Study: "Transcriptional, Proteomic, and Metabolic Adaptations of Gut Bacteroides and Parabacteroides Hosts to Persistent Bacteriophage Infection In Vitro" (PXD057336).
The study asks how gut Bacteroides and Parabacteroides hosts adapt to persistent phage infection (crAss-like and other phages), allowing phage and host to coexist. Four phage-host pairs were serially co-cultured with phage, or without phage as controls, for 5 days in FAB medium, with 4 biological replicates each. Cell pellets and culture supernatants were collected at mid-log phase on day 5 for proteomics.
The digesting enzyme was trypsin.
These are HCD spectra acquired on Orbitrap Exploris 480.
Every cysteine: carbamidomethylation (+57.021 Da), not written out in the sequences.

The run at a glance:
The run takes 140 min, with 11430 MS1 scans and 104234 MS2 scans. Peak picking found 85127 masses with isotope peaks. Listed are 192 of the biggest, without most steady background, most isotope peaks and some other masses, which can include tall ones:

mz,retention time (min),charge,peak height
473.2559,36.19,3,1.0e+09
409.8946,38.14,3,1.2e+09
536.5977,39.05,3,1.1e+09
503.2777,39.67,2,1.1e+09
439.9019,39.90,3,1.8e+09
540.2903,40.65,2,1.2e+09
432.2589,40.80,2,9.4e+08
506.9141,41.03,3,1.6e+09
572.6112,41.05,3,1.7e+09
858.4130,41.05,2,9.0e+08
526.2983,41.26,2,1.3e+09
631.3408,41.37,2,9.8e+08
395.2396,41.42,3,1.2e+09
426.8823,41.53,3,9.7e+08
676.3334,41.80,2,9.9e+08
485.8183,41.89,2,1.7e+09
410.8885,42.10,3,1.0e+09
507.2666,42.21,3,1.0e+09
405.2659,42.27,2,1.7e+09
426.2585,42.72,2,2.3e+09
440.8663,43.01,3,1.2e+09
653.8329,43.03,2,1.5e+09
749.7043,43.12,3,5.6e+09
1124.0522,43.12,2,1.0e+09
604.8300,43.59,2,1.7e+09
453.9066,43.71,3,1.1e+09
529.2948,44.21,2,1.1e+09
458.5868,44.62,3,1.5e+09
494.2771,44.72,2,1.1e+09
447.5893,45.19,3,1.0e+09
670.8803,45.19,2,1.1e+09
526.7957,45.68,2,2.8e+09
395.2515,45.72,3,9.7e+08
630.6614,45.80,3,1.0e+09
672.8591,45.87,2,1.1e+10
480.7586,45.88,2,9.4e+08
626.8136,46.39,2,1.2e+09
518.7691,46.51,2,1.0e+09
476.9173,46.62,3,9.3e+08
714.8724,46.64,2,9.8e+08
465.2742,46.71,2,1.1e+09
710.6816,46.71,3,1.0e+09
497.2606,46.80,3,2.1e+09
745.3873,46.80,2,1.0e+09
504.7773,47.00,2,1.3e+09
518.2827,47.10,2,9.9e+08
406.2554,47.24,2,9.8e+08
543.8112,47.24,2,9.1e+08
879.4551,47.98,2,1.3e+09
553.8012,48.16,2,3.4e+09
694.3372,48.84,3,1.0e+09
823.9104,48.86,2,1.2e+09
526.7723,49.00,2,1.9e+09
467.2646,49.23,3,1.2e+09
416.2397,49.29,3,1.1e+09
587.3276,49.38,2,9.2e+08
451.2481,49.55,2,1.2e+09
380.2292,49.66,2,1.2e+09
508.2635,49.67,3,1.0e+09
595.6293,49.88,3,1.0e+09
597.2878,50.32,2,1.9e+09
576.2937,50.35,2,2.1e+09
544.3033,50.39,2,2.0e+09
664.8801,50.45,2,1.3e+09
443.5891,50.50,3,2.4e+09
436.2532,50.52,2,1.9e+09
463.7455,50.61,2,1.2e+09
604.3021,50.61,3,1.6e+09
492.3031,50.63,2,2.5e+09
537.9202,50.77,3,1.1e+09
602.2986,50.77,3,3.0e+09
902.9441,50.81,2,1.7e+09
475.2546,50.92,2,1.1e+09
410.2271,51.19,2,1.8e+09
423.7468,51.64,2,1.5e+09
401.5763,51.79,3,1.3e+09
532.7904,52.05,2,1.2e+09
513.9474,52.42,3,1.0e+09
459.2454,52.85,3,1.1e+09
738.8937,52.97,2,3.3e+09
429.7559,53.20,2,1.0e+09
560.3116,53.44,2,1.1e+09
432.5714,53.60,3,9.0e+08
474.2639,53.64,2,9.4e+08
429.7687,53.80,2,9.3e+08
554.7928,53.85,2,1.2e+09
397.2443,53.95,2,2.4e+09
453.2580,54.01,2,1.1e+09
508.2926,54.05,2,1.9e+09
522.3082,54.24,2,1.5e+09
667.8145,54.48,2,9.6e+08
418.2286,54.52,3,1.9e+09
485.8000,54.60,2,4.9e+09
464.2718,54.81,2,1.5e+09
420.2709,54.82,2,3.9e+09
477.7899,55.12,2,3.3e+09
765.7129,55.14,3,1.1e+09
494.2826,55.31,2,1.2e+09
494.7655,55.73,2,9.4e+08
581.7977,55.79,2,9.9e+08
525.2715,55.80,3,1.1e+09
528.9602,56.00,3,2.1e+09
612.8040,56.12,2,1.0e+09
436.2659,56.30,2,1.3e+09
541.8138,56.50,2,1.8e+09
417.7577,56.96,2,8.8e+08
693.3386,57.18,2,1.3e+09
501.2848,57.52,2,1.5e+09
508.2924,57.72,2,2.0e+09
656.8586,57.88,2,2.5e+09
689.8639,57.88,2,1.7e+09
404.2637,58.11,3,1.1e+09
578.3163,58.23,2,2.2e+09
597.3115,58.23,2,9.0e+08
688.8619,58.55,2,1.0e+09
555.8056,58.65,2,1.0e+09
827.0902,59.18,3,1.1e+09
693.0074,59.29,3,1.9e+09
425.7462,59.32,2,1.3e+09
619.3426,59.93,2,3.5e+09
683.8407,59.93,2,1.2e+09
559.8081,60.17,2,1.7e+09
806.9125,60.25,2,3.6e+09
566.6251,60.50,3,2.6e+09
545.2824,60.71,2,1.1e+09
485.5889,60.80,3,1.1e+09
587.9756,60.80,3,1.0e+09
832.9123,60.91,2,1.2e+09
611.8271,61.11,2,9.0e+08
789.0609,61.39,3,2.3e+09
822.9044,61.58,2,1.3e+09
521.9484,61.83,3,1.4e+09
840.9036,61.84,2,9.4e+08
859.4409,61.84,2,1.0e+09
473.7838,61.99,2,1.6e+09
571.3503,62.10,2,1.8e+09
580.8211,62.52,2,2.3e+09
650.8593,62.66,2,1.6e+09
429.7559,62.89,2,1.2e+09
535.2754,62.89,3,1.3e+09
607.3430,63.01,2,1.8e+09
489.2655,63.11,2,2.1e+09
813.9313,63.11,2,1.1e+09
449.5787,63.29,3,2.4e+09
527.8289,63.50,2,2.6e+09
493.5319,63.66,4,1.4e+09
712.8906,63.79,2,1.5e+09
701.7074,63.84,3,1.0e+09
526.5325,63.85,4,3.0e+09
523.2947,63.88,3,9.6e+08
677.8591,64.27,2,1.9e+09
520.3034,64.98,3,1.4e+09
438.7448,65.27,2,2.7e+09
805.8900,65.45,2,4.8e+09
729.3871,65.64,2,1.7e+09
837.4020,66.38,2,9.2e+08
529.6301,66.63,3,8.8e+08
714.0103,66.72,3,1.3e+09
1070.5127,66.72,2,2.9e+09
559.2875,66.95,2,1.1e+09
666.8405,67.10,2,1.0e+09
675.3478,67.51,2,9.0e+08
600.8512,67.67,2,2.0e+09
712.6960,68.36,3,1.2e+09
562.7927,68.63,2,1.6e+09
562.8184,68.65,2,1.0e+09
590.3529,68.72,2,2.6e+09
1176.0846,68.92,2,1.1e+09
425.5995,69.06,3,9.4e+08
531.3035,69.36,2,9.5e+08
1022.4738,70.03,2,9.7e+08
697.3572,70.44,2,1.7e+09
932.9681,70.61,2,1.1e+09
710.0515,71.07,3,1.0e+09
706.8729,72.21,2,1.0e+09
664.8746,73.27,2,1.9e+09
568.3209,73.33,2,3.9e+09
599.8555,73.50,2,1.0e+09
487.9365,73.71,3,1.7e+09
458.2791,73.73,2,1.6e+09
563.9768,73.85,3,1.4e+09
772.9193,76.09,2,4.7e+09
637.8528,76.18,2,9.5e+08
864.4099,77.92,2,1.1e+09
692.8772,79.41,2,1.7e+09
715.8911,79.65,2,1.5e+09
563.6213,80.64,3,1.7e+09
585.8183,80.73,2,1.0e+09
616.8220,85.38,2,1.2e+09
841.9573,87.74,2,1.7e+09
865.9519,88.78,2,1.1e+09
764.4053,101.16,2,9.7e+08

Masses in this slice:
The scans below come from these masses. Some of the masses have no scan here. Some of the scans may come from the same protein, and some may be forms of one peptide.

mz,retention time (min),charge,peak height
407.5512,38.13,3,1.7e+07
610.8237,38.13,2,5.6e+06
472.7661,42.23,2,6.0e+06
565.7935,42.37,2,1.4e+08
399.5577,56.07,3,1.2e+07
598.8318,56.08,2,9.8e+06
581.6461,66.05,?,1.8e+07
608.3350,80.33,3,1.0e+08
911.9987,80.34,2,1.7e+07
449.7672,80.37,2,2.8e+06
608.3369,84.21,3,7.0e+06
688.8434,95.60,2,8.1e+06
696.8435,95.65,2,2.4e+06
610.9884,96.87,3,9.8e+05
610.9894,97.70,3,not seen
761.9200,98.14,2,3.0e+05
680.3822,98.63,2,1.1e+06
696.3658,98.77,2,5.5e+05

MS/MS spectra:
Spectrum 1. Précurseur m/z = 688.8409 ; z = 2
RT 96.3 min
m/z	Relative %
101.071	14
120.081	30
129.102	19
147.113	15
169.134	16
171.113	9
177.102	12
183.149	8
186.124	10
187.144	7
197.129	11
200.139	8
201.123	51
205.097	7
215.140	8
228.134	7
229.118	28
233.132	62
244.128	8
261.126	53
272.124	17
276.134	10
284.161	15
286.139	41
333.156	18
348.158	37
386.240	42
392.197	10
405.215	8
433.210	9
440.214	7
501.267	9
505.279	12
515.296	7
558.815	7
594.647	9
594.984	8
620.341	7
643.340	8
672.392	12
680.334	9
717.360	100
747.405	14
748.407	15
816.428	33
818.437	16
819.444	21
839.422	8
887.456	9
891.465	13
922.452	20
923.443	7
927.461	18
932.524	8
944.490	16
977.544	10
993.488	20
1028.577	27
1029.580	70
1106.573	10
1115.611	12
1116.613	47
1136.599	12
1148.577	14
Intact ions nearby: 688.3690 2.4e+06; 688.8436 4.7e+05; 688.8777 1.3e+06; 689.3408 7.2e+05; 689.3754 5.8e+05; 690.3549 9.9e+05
Labelled peaks: 147.113 y1+ +K, 392.197 y3+ +NM, 505.279 y4+ +I, 717.360 y6+ +PD, 816.428 y7+ +V, 944.490 y8+ +Q, 1148.577 y10+ +GF, 229.118 b2+ +DL, 286.139 b3+ +G, 433.210 b4+ +F, 129.102 y1-H2O+, 261.126 y2-NH3+, 927.461 y8-NH3+, 201.123 a2+, 405.215 a4+, 680.334 p-NH3++, 333.156 internal GFQ, 440.214 internal QVPD, 101.071 imm. Q, 120.081 imm. F
Leading candidate: DLGFQVPDINMK (very likely)
Source protein: Biotin/lipoyl-binding protein (DW712_00480, A0A414LKQ7, Bacteroides intestinalis)
Probably co-isolated: M(+15.99)ISPLAFVDPAAK [z=2] - 348.158 b3+, 386.240 y4+, 501.267 y5+, 747.405 y7+, 818.437 y8+, 1028.577 y10+, 1115.611 y11+

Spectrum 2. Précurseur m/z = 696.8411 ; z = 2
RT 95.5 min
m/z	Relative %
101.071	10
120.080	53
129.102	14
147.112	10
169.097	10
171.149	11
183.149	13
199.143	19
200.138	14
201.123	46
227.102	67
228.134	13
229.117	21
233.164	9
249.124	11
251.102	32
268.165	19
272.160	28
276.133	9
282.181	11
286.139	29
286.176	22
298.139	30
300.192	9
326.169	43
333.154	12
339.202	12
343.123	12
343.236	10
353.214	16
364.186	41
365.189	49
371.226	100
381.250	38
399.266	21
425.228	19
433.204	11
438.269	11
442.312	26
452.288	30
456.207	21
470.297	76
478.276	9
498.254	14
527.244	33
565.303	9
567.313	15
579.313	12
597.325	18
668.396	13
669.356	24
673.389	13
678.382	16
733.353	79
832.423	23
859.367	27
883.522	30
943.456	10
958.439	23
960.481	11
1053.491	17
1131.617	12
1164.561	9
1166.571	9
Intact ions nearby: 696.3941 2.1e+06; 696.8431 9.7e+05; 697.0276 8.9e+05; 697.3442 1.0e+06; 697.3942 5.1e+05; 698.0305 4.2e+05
Compared with scan 1, the neutral mass is about 16.00 Da heavier. Recurring here: that scan's b2+, b3+, b4+ and y1+. Moved by the same mass: scan 1's y6+ to 733.353, y7+ to 832.423, y8+ to 960.481, y10+ to 1164.561.
Labelled peaks: 147.112 y1+ +K, 733.353 y6+, 832.423 y7+ +V, 960.481 y8+ +Q, 1164.561 y10+ +GF, 229.117 b2+ +DL, 286.139 b3+ +G, 433.204 b4+ +F, 129.102 y1-H2O+, 669.356 y6-CH4SO+, 943.456 y8-NH3+, 201.123 a2+, 326.169 internal PDI, 333.154 internal GFQ, 101.071 imm. Q, 120.080 imm. F
Leading candidate: DLGFQVPDINM(+15.99)K (very likely)
Source protein: Biotin/lipoyl-binding protein (DW712_00480, A0A414LKQ7, Bacteroides intestinalis)
Probably co-isolated: MNVRDNEVFTPIDLINAK [z=3] - 673.389 y6+, 859.367 b7+, 883.522 y8+, 958.439 b8+

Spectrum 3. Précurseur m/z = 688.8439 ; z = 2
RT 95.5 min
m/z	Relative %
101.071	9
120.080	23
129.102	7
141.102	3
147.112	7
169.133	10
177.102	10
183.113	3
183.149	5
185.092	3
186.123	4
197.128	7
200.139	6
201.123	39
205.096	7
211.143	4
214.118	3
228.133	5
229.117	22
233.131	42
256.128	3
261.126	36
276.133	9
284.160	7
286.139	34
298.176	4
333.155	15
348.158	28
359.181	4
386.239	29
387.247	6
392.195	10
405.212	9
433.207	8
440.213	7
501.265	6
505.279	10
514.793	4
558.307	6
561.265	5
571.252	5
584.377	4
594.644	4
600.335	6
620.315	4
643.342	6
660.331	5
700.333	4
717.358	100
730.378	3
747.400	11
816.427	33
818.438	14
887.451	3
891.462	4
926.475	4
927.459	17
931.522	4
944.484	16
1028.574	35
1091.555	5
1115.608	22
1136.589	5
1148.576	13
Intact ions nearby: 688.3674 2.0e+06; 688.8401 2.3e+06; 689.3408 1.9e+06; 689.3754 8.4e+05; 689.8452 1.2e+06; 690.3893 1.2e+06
Same precursor as scan 1. The peaks in common include that scan's b4+, y1+, y3+, y4+, y6+, y7+, y8+ and y10+.
Labelled peaks: 147.112 y1+ +K, 392.195 y3+ +NM, 505.279 y4+ +I, 717.358 y6+ +PD, 359.181 y6++, 816.427 y7+ +V, 944.484 y8+ +Q, 1091.555 y9+ +F, 1148.576 y10+ +G, 229.117 b2+ +DL, 286.139 b3+ +G, 433.207 b4+ +F, 561.265 b5+ +Q, 660.331 b6+ +V, 129.102 y1-H2O+, 261.126 y2-NH3+, 700.333 y6-NH3+, 926.475 y8-H2O+, 927.459 y8-NH3+, 201.123 a2+, 405.212 a4+, 169.133 internal VP-CO, 177.102 internal GF-CO, 197.128 internal VP, 200.139 internal QV-CO, 205.096 internal GF, 228.133 internal QV, 276.133 internal FQ, 333.155 internal GFQ, 440.213 internal QVPD, 571.252 internal PDINM, 101.071 imm. Q, 120.080 imm. F
Leading candidate: DLGFQVPDINMK (very likely)
Source protein: Biotin/lipoyl-binding protein (DW712_00480, A0A414LKQ7, Bacteroides intestinalis)
Probably co-isolated: M(+15.99)ISPLAFVDPAAK [z=2] - 348.158 b3+, 386.239 y4+, 501.265 y5+, 600.335 y6+, 747.400 y7+, 818.438 y8+, 931.522 y9+, 1028.574 y10+, 1115.608 y11+

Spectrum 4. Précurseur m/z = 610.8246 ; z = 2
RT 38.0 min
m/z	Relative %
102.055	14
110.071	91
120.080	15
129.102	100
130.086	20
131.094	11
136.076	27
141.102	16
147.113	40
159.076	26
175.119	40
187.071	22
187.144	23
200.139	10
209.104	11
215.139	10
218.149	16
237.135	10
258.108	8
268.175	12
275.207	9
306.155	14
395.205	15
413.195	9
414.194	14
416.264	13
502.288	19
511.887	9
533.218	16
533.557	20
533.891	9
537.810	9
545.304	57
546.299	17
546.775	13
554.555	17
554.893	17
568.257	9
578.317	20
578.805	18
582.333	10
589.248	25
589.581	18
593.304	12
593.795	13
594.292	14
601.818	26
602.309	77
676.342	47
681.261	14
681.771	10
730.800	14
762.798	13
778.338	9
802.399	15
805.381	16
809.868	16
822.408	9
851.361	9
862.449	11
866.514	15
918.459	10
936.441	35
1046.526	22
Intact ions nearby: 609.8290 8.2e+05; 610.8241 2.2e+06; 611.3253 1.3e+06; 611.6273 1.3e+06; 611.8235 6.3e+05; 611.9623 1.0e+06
Labelled peaks: 175.119 y1+ +R, 416.264 y3+ +LQ, 545.304 y4+ +E, 936.441 y7+ +FED, 546.775 y8++ +R, 676.342 b5+, 805.381 b6+ +E, 918.459 b7+ +L, 1046.526 b8+ +Q, 268.175 b2-NH3+, 601.818 p-H2O++, 602.309 p-NH3++, 102.055 imm. E, 120.080 imm. F
Leading candidate: KRFEDELQR (near certain)
Source protein: Biotin/lipoyl-binding protein (DW712_00480, A0A414LKQ7, Bacteroides intestinalis)

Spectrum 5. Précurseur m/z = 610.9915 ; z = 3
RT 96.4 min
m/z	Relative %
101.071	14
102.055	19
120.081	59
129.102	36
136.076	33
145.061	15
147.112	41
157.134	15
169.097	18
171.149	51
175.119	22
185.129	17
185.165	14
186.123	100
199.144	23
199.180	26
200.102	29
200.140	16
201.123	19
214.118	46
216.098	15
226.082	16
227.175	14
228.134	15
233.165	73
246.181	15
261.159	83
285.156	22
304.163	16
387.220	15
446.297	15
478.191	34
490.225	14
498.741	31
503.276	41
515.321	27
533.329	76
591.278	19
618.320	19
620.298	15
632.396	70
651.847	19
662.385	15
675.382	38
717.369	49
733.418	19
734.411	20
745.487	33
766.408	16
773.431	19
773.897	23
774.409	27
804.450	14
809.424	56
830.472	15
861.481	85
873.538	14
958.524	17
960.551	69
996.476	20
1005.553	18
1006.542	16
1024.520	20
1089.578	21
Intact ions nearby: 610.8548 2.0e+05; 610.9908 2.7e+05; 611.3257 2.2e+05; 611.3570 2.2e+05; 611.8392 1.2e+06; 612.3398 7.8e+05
Labelled peaks: 175.119 y1+ +R, 304.163 y2+ +E, 490.225 y4+ +GE, 618.320 y5+ +K, 830.472 y7+ +LV, 958.524 y8+ +Q, 1089.578 y9+ +M, 651.847 y11++ +NV, 717.369 y12++ +M, 773.897 y13++ +L, 809.424 y14++ +A, 214.118 b2+ +NV, 285.156 b3+ +A, 186.123 a2+, 101.071 imm. Q, 102.055 imm. E
Leading candidate: NVALMNVMQLVKGEER (near certain)
Source protein: Biotin/lipoyl-binding protein (DW712_00480, A0A414LKQ7, Bacteroides intestinalis)

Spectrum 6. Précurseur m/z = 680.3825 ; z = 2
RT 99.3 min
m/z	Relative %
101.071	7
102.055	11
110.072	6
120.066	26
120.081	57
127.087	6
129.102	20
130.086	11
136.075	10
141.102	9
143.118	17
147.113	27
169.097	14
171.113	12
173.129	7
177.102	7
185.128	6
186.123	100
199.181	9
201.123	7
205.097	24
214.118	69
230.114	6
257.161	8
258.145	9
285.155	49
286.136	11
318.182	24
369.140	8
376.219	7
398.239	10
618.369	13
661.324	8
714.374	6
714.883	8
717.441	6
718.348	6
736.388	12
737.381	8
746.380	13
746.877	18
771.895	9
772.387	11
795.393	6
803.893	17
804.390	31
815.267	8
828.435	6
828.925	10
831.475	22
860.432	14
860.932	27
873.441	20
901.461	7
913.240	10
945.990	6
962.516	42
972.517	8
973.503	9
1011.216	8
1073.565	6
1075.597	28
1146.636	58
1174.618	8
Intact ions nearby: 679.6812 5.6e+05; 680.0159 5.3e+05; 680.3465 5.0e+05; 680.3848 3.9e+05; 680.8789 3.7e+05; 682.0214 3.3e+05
Relative to scan 5, this peptide measures about 471.20 Da lighter. Recurring here: that scan's b2+ and b3+. Shifted by that mass: that scan's y5+ to 147.113 (y1+ here), y9+ to 618.369 (y5+ here).
Labelled peaks: 147.113 y1+ +K, 618.369 y5+, 831.475 y7+ +NV, 962.516 y8+ +M, 1075.597 y9+ +L, 1146.636 y10+ +A, 214.118 b2+ +NV, 285.155 b3+ +A, 398.239 b4+ +L, 129.102 y1-H2O+, 130.086 y1-NH3+, 186.123 a2+, 257.161 a3+, 143.118 internal VA-CO, 171.113 internal VA, 185.128 internal AL, 101.071 imm. Q
Leading candidate: NVALMNVMQLVK (very likely)
Source protein: Biotin/lipoyl-binding protein (DW712_00480, A0A414LKQ7, Bacteroides intestinalis)
Probably co-isolated: FGILDGLM(+15.99)TTVHSTTATQK [z=3] - 205.097 b2+, 318.182 b3+, 376.219 y3+, 736.388 y7+, 873.441 y8+, 972.517 y9+, 1073.565 y10+

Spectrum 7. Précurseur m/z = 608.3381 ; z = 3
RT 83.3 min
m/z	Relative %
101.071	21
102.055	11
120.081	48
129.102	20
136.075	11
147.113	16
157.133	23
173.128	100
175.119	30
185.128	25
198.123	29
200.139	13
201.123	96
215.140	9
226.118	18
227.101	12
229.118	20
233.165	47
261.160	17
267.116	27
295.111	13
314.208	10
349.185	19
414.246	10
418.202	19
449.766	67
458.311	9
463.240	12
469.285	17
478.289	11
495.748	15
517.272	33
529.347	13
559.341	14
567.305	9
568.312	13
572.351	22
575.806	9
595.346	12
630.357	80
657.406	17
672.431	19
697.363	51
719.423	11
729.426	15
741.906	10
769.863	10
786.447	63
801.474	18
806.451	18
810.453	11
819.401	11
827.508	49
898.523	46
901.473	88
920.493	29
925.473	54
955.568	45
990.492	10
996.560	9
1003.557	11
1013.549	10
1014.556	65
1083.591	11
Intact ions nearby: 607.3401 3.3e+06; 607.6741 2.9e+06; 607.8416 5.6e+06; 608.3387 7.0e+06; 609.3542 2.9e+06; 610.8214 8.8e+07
Labelled peaks: 147.113 y1+ +K, 559.341 y5+, 672.431 y6+ +I, 801.474 y7+ +E, 898.523 y8+ +P, 449.766 y8++, 1013.549 y9+ +D, 414.246 b4+, 697.363 b7+ +PGE, 349.185 b7++, 810.453 b8+ +L, 925.473 b9+ +D, 463.240 b9++, 129.102 y1-H2O+, 200.139 y2-H2O+, 201.123 y2-NH3+, 314.208 y3-NH3+, 102.055 imm. E
Leading candidate: SGRLPGELDPEIVELAK (near certain)
Source protein: Biotin/lipoyl-binding protein (DW712_00480, A0A414LKQ7, Bacteroides intestinalis)
Probably co-isolated: FIQGLQAALVR [z=2] - 175.119 y1+, 261.160 b2+, 458.311 y4+, 529.347 y5+, 657.406 y6+, 827.508 y8+, 955.568 y9+

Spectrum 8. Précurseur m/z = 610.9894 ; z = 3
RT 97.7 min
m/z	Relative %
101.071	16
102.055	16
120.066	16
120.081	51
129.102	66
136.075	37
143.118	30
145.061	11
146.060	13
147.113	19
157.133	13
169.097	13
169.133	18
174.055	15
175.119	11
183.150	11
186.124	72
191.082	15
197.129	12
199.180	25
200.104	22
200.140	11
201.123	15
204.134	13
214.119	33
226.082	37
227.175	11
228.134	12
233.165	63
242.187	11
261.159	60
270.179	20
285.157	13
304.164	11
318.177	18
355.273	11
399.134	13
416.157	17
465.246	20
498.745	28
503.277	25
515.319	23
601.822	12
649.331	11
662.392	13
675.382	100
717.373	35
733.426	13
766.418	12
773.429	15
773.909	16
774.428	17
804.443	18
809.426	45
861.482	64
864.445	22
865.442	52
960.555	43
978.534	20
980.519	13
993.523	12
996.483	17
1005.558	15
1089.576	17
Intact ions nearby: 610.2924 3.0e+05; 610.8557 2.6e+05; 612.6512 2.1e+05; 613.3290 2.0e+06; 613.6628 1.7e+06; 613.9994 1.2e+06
The same precursor as scan 5. Shared peaks include that scan's b2+, b3+, y1+, y2+, y9+, y12++, y13++ and y14++.
Labelled peaks: 175.119 y1+ +R, 304.164 y2+ +E, 1089.576 y9+, 717.373 y12++ +MNV, 773.909 y13++ +L, 809.426 y14++ +A, 214.119 b2+ +NV, 285.157 b3+ +A, 186.124 a2+, 101.071 imm. Q, 102.055 imm. E
Leading candidate: NVALMNVMQLVKGEER (very likely)
Source protein: Biotin/lipoyl-binding protein (DW712_00480, A0A414LKQ7, Bacteroides intestinalis)
Probably co-isolated: IFVGAAFPATVK [z=2] - 147.113 y1+, 261.159 b2+, 515.319 y5+, 662.392 y6+, 733.426 y7+, 861.482 y9+, 960.555 y10+

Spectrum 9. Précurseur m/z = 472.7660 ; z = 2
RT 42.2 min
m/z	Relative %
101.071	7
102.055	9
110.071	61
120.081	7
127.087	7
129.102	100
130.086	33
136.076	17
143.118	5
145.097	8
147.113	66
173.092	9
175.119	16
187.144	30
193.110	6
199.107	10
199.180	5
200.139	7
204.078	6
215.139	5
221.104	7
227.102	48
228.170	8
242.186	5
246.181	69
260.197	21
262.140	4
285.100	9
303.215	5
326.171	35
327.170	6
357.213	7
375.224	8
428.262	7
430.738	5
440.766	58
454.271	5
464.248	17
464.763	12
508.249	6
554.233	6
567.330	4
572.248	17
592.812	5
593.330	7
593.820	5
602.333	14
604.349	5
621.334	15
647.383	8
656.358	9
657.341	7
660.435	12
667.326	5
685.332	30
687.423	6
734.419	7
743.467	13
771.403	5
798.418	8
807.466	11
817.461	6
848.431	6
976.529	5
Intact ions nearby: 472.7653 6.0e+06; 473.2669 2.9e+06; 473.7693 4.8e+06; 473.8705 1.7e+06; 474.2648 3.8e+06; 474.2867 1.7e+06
Labelled peaks: 147.113 y1+ +K, 260.197 y2+ +L, 807.466 y7+, 285.100 b2+ +HM(+15.99), 572.248 b5+ +SSL, 685.332 b6+ +L, 798.418 b7+ +L, 129.102 y1-H2O+, 130.086 y1-NH3+, 242.186 y2-H2O+, 743.467 y7-CH4SO+, 221.104 b2-CH4SO+, 508.249 b5-CH4SO+, 554.233 b5-H2O+, 621.334 b6-CH4SO+, 667.326 b6-H2O+, 734.419 b7-CH4SO+, 657.341 a6+, 440.766 p-CH4SO++, 464.248 p-NH3++, 110.071 imm. H
Leading candidate: HM(+15.99)SSLLLK (near certain)
Source protein: Biotin/lipoyl-binding protein (DW712_00480, A0A414LKQ7, Bacteroides intestinalis)

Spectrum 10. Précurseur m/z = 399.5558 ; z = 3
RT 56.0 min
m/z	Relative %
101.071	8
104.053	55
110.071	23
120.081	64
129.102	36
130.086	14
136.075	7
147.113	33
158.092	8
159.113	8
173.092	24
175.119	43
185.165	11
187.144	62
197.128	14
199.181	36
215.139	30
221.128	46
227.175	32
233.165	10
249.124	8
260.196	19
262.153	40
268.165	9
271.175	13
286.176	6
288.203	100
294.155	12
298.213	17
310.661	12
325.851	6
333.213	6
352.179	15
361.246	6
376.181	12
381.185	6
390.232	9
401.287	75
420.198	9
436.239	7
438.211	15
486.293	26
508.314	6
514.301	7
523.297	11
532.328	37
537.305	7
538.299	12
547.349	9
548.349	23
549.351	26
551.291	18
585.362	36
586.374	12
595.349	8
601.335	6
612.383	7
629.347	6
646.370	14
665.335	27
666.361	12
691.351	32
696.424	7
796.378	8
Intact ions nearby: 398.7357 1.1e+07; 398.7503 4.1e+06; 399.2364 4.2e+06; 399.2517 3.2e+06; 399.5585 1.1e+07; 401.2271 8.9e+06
Labelled peaks: 175.119 y1+ +R, 288.203 y2+ +L, 401.287 y3+ +I, 532.328 y4+ +M, 646.370 y5+ +N, 294.155 b3+ +GVH, 381.185 b4+ +S, 438.211 b5+ +G, 551.291 b6+ +I, 665.335 b7+ +N, 796.378 b8+ +M, 158.092 y1-NH3+, 271.175 y2-NH3+, 629.347 y5-NH3+, 420.198 b5-H2O+, 129.102 a2+, 523.297 a6+, 104.053 imm. M, 110.071 imm. H
Leading candidate: GVHSGINMILR (near certain)
Source protein: Biotin/lipoyl-binding protein (DW712_00480, A0A414LKQ7, Bacteroides intestinalis)

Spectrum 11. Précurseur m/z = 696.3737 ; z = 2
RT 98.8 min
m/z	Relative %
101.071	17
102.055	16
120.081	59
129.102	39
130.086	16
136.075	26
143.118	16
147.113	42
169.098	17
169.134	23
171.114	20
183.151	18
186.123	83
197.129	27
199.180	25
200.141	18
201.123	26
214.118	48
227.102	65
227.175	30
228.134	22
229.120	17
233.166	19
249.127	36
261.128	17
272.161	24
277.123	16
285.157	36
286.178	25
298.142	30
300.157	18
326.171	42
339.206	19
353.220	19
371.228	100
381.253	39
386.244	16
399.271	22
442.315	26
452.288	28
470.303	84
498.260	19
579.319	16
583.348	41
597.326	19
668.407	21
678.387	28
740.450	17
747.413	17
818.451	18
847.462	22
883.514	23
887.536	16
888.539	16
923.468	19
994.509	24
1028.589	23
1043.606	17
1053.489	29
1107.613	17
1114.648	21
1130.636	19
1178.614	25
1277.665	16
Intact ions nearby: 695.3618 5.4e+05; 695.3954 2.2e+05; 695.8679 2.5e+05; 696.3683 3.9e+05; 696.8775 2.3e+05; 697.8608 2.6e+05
Compared with scan 6, this peptide measures about 31.98 Da heavier. Shared peaks include that scan's b2+, b3+ and y1+. Moved by the same mass: scan 6's y8+ to 994.509, y10+ to 1178.614.
Labelled peaks: 147.113 y1+ +K, 847.462 y7+, 994.509 y8+ +M(+15.99), 1178.614 y10+ +AL, 214.118 b2+ +NV, 285.157 b3+ +A, 129.102 y1-H2O+, 130.086 y1-NH3+, 470.303 y4-NH3+, 186.123 a2+, 101.071 imm. Q
Leading candidate: NVALM(+15.99)NVM(+15.99)QLVK (very likely)
Source protein: Biotin/lipoyl-binding protein (DW712_00480, A0A414LKQ7, Bacteroides intestinalis)

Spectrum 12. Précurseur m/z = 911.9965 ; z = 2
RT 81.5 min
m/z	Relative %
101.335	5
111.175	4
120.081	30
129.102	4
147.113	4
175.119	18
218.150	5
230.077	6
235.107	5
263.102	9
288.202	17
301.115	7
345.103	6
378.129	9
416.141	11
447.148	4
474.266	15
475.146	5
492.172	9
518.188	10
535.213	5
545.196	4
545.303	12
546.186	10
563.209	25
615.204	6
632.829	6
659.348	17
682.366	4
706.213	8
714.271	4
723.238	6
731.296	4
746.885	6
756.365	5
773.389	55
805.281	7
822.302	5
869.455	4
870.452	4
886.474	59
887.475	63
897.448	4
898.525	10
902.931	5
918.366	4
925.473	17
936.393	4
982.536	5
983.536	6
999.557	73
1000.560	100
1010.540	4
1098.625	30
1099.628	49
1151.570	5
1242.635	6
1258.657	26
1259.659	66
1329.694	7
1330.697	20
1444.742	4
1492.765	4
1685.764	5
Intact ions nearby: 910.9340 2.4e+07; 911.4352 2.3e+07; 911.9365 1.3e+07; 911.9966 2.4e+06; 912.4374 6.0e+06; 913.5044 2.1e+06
The same neutral mass as scan 7, in a different charge state, but 2 min earlier. Recurring here: scan 7's b9+, y1+ and y8+.
Labelled peaks: 147.113 y1+ +K, 218.150 y2+ +A, 898.525 y8+, 925.473 b9+, 1151.570 b11+ +PE, 632.829 b12++ +I, 682.366 b13++ +V, 1492.765 b14+ +E, 746.885 b14++, 129.102 y1-H2O+
Leading candidate: SGRLPGELDPEIVELAK (very likely)
Source protein: Biotin/lipoyl-binding protein (DW712_00480, A0A414LKQ7, Bacteroides intestinalis)
Probably co-isolated: FDDNACVLLNNAGEIR [z=2] - 175.119 y1+, 263.102 b2+, 288.202 y2+, 378.129 b3+, 474.266 y4+, 492.172 b4+, 545.303 y5+, 563.209 b5+, 659.348 y6+, 723.238 b6+, 773.389 y7+, 822.302 b7+, 886.474 y8+, 999.557 y9+, 1098.625 y10+, 1258.657 y11+, 1329.694 y12+

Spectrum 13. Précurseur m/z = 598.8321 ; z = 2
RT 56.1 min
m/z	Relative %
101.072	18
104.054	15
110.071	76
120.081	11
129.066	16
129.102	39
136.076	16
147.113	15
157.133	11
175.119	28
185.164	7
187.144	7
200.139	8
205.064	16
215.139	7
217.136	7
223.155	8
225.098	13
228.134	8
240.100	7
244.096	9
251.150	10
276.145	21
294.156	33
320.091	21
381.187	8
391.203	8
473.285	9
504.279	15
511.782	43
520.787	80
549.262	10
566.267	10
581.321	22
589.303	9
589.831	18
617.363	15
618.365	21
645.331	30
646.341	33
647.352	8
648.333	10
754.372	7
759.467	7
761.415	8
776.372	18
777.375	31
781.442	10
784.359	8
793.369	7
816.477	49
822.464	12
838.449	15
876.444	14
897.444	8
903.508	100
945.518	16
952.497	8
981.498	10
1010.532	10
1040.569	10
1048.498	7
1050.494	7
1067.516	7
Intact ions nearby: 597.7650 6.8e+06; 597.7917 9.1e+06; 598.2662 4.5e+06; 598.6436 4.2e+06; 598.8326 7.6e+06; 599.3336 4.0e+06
Same neutral mass as scan 10, at another charge and at about the same time. Recurring here: that scan's b3+, b4+ and y1+.
Labelled peaks: 175.119 y1+ +R, 816.477 y7+, 903.508 y8+ +S, 1040.569 y9+ +H, 520.787 y9++, 294.156 b3+ +GVH, 381.187 b4+ +S, 511.782 b10++, 129.102 a2+, 589.831 p-H2O++, 200.139 internal IN-CO, 225.098 internal HS, 228.134 internal IN, 104.054 imm. M, 110.071 imm. H
Leading candidate: GVHSGINMILR (near certain)
Source protein: Biotin/lipoyl-binding protein (DW712_00480, A0A414LKQ7, Bacteroides intestinalis)
Probably co-isolated: M(+15.99)GDVMGDLQGR [z=2] - 205.064 b2+, 320.091 b3+, 473.285 y4+, 645.331 y6+, 776.372 y7+

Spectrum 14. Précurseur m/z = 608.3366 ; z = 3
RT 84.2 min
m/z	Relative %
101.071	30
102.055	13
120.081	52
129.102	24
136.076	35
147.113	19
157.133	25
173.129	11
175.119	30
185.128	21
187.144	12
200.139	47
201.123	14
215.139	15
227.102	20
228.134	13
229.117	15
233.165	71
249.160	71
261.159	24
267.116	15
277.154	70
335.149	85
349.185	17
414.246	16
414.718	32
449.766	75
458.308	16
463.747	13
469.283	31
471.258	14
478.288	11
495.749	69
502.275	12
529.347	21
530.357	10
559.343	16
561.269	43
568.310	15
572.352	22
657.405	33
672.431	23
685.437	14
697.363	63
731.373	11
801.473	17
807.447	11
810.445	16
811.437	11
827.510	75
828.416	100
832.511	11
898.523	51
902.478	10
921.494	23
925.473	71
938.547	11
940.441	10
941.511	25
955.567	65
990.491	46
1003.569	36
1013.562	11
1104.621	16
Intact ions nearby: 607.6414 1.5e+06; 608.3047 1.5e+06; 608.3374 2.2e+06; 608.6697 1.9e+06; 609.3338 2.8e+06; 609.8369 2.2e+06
Same precursor as scan 7. Shared peaks include that scan's b8+, b9+, y1+, y5+, y6+, y7+, y8+ and y8++.
Labelled peaks: 147.113 y1+ +K, 559.343 y5+, 672.431 y6+ +I, 801.473 y7+ +E, 898.523 y8+ +P, 449.766 y8++, 414.246 b4+, 697.363 b7+ +PGE, 349.185 b7++, 810.445 b8+ +L, 925.473 b9+ +D, 129.102 y1-H2O+, 200.139 y2-H2O+, 201.123 y2-NH3+, 102.055 imm. E
Leading candidate: SGRLPGELDPEIVELAK (near certain)
Source protein: Biotin/lipoyl-binding protein (DW712_00480, A0A414LKQ7, Bacteroides intestinalis)
Probably co-isolated: FIQGLQAALVR [z=2] - 175.119 y1+, 261.159 b2+, 458.308 y4+, 529.347 y5+, 657.405 y6+, 827.510 y8+, 955.567 y9+

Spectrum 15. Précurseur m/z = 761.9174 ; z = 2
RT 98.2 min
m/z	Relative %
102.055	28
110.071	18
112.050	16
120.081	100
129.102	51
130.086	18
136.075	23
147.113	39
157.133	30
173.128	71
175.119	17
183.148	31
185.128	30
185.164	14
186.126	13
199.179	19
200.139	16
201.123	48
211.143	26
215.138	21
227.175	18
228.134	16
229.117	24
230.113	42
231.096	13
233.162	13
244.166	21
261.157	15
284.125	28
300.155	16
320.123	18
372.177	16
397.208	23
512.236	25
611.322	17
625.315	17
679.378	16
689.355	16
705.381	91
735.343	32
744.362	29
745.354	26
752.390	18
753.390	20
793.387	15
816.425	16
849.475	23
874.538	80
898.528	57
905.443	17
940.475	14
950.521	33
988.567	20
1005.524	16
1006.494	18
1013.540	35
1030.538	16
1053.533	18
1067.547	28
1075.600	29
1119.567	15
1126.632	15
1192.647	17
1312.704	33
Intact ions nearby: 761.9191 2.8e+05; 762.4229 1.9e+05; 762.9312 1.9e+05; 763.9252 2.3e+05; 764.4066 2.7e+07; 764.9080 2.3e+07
Relative to scan 12, this peptide measures about 300.16 Da lighter. Shared peaks include scan 12's y1+ and y8+. Moved by the same mass: that scan's b9+ to 625.315 (b6+ here).
Labelled peaks: 147.113 y1+ +K, 898.528 y8+, 1013.540 y9+ +D, 1126.632 y10+ +L, 1312.704 y12+ +GE, 705.381 y13++ +P, 211.143 b2+ +LP, 397.208 b4+ +GE, 625.315 b6+ +LD, 129.102 y1-H2O+, 130.086 y1-NH3+, 200.139 y2-H2O+, 201.123 y2-NH3+, 183.148 a2+, 284.125 internal PGE, 300.155 internal GEL, 512.236 internal PGELD, 102.055 imm. E
Leading candidate: LPGELDPEIVELAK (very likely)
Source protein: Biotin/lipoyl-binding protein (DW712_00480, A0A414LKQ7, Bacteroides intestinalis)

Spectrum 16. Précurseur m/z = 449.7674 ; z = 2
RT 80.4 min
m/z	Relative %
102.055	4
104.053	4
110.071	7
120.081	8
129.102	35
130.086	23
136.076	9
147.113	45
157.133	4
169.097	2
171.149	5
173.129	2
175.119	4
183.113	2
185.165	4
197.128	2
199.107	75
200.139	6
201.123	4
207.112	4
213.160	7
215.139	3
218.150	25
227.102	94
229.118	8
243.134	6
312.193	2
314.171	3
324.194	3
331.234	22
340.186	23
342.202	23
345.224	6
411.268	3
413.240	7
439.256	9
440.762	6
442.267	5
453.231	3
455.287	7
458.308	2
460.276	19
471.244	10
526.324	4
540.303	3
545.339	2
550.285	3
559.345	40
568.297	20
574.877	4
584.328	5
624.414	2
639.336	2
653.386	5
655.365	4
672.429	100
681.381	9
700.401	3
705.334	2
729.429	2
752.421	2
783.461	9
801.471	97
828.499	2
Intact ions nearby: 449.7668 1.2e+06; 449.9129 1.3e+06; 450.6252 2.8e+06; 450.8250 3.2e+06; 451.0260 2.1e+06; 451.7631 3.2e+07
Compared with scan 12, this peptide measures about 924.46 Da lighter. The two peak together, so the shorter may have broken off the longer in the ion source. Recurring here: that scan's y1+ and y2+. Shifted by that mass: scan 12's b14+ to 568.297 (b5+ here).
Labelled peaks: 147.113 y1+ +K, 218.150 y2+ +A, 331.234 y3+ +L, 460.276 y4+ +E, 559.345 y5+ +V, 672.429 y6+ +I, 801.471 y7+ +E, 227.102 b2+ +PE, 340.186 b3+ +I, 439.256 b4+ +V, 568.297 b5+ +E, 681.381 b6+ +L, 752.421 b7+ +A, 129.102 y1-H2O+, 130.086 y1-NH3+, 200.139 y2-H2O+, 201.123 y2-NH3+, 442.267 y4-H2O+, 783.461 y7-H2O+, 550.285 b5-H2O+, 199.107 a2+, 312.193 a3+, 540.303 a5+, 653.386 a6+, 440.762 p-H2O++, 185.165 internal IV-CO, 213.160 internal IV, 215.139 internal EI-CO, 229.118 internal VE, 243.134 internal EI, 314.171 internal ELA, 324.194 internal EIV-H2O, 342.202 internal EIV, 413.240 internal VELA, 455.287 internal IVEL, 471.244 internal EIVE, 102.055 imm. E
Leading candidate: PEIVELAK (near certain)
Source protein: Biotin/lipoyl-binding protein (DW712_00480, A0A414LKQ7, Bacteroides intestinalis)

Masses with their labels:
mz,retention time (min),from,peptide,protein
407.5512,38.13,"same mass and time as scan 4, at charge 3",KRFEDELQR,Biotin/lipoyl-binding protein (A0A414LKQ7)
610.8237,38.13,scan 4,KRFEDELQR,Biotin/lipoyl-binding protein (A0A414LKQ7)
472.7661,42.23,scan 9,HM(+15.99)SSLLLK,Biotin/lipoyl-binding protein (A0A414LKQ7)
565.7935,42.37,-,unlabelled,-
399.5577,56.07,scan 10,GVHSGINMILR,Biotin/lipoyl-binding protein (A0A414LKQ7)
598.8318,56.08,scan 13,GVHSGINMILR,Biotin/lipoyl-binding protein (A0A414LKQ7)
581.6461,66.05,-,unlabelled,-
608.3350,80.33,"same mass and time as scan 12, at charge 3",SGRLPGELDPEIVELAK,Biotin/lipoyl-binding protein (A0A414LKQ7)
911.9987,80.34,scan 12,SGRLPGELDPEIVELAK,Biotin/lipoyl-binding protein (A0A414LKQ7)
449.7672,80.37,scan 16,PEIVELAK,Biotin/lipoyl-binding protein (A0A414LKQ7)
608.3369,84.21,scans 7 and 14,SGRLPGELDPEIVELAK,Biotin/lipoyl-binding protein (A0A414LKQ7)
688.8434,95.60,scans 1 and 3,DLGFQVPDINMK,Biotin/lipoyl-binding protein (A0A414LKQ7)
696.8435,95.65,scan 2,DLGFQVPDINM(+15.99)K,Biotin/lipoyl-binding protein (A0A414LKQ7)
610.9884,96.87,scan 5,NVALMNVMQLVKGEER,Biotin/lipoyl-binding protein (A0A414LKQ7)
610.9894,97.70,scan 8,NVALMNVMQLVKGEER,Biotin/lipoyl-binding protein (A0A414LKQ7)
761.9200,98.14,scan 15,LPGELDPEIVELAK,Biotin/lipoyl-binding protein (A0A414LKQ7)
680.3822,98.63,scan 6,NVALMNVMQLVK,Biotin/lipoyl-binding protein (A0A414LKQ7)
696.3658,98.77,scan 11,NVALM(+15.99)NVM(+15.99)QLVK,Biotin/lipoyl-binding protein (A0A414LKQ7)

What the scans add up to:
- Scans 1, 2, 3, 4, 5, 6, 7, 8, 9, 10, 11, 12, 13, 14, 15 and 16: 9 peptides of Biotin/lipoyl-binding protein (DW712_00480, A0A414LKQ7, Bacteroides intestinalis). These scans cover residues 254-265, 292-299, 316-326, 368-383, 399-415 and 475-483 of its 591 residues.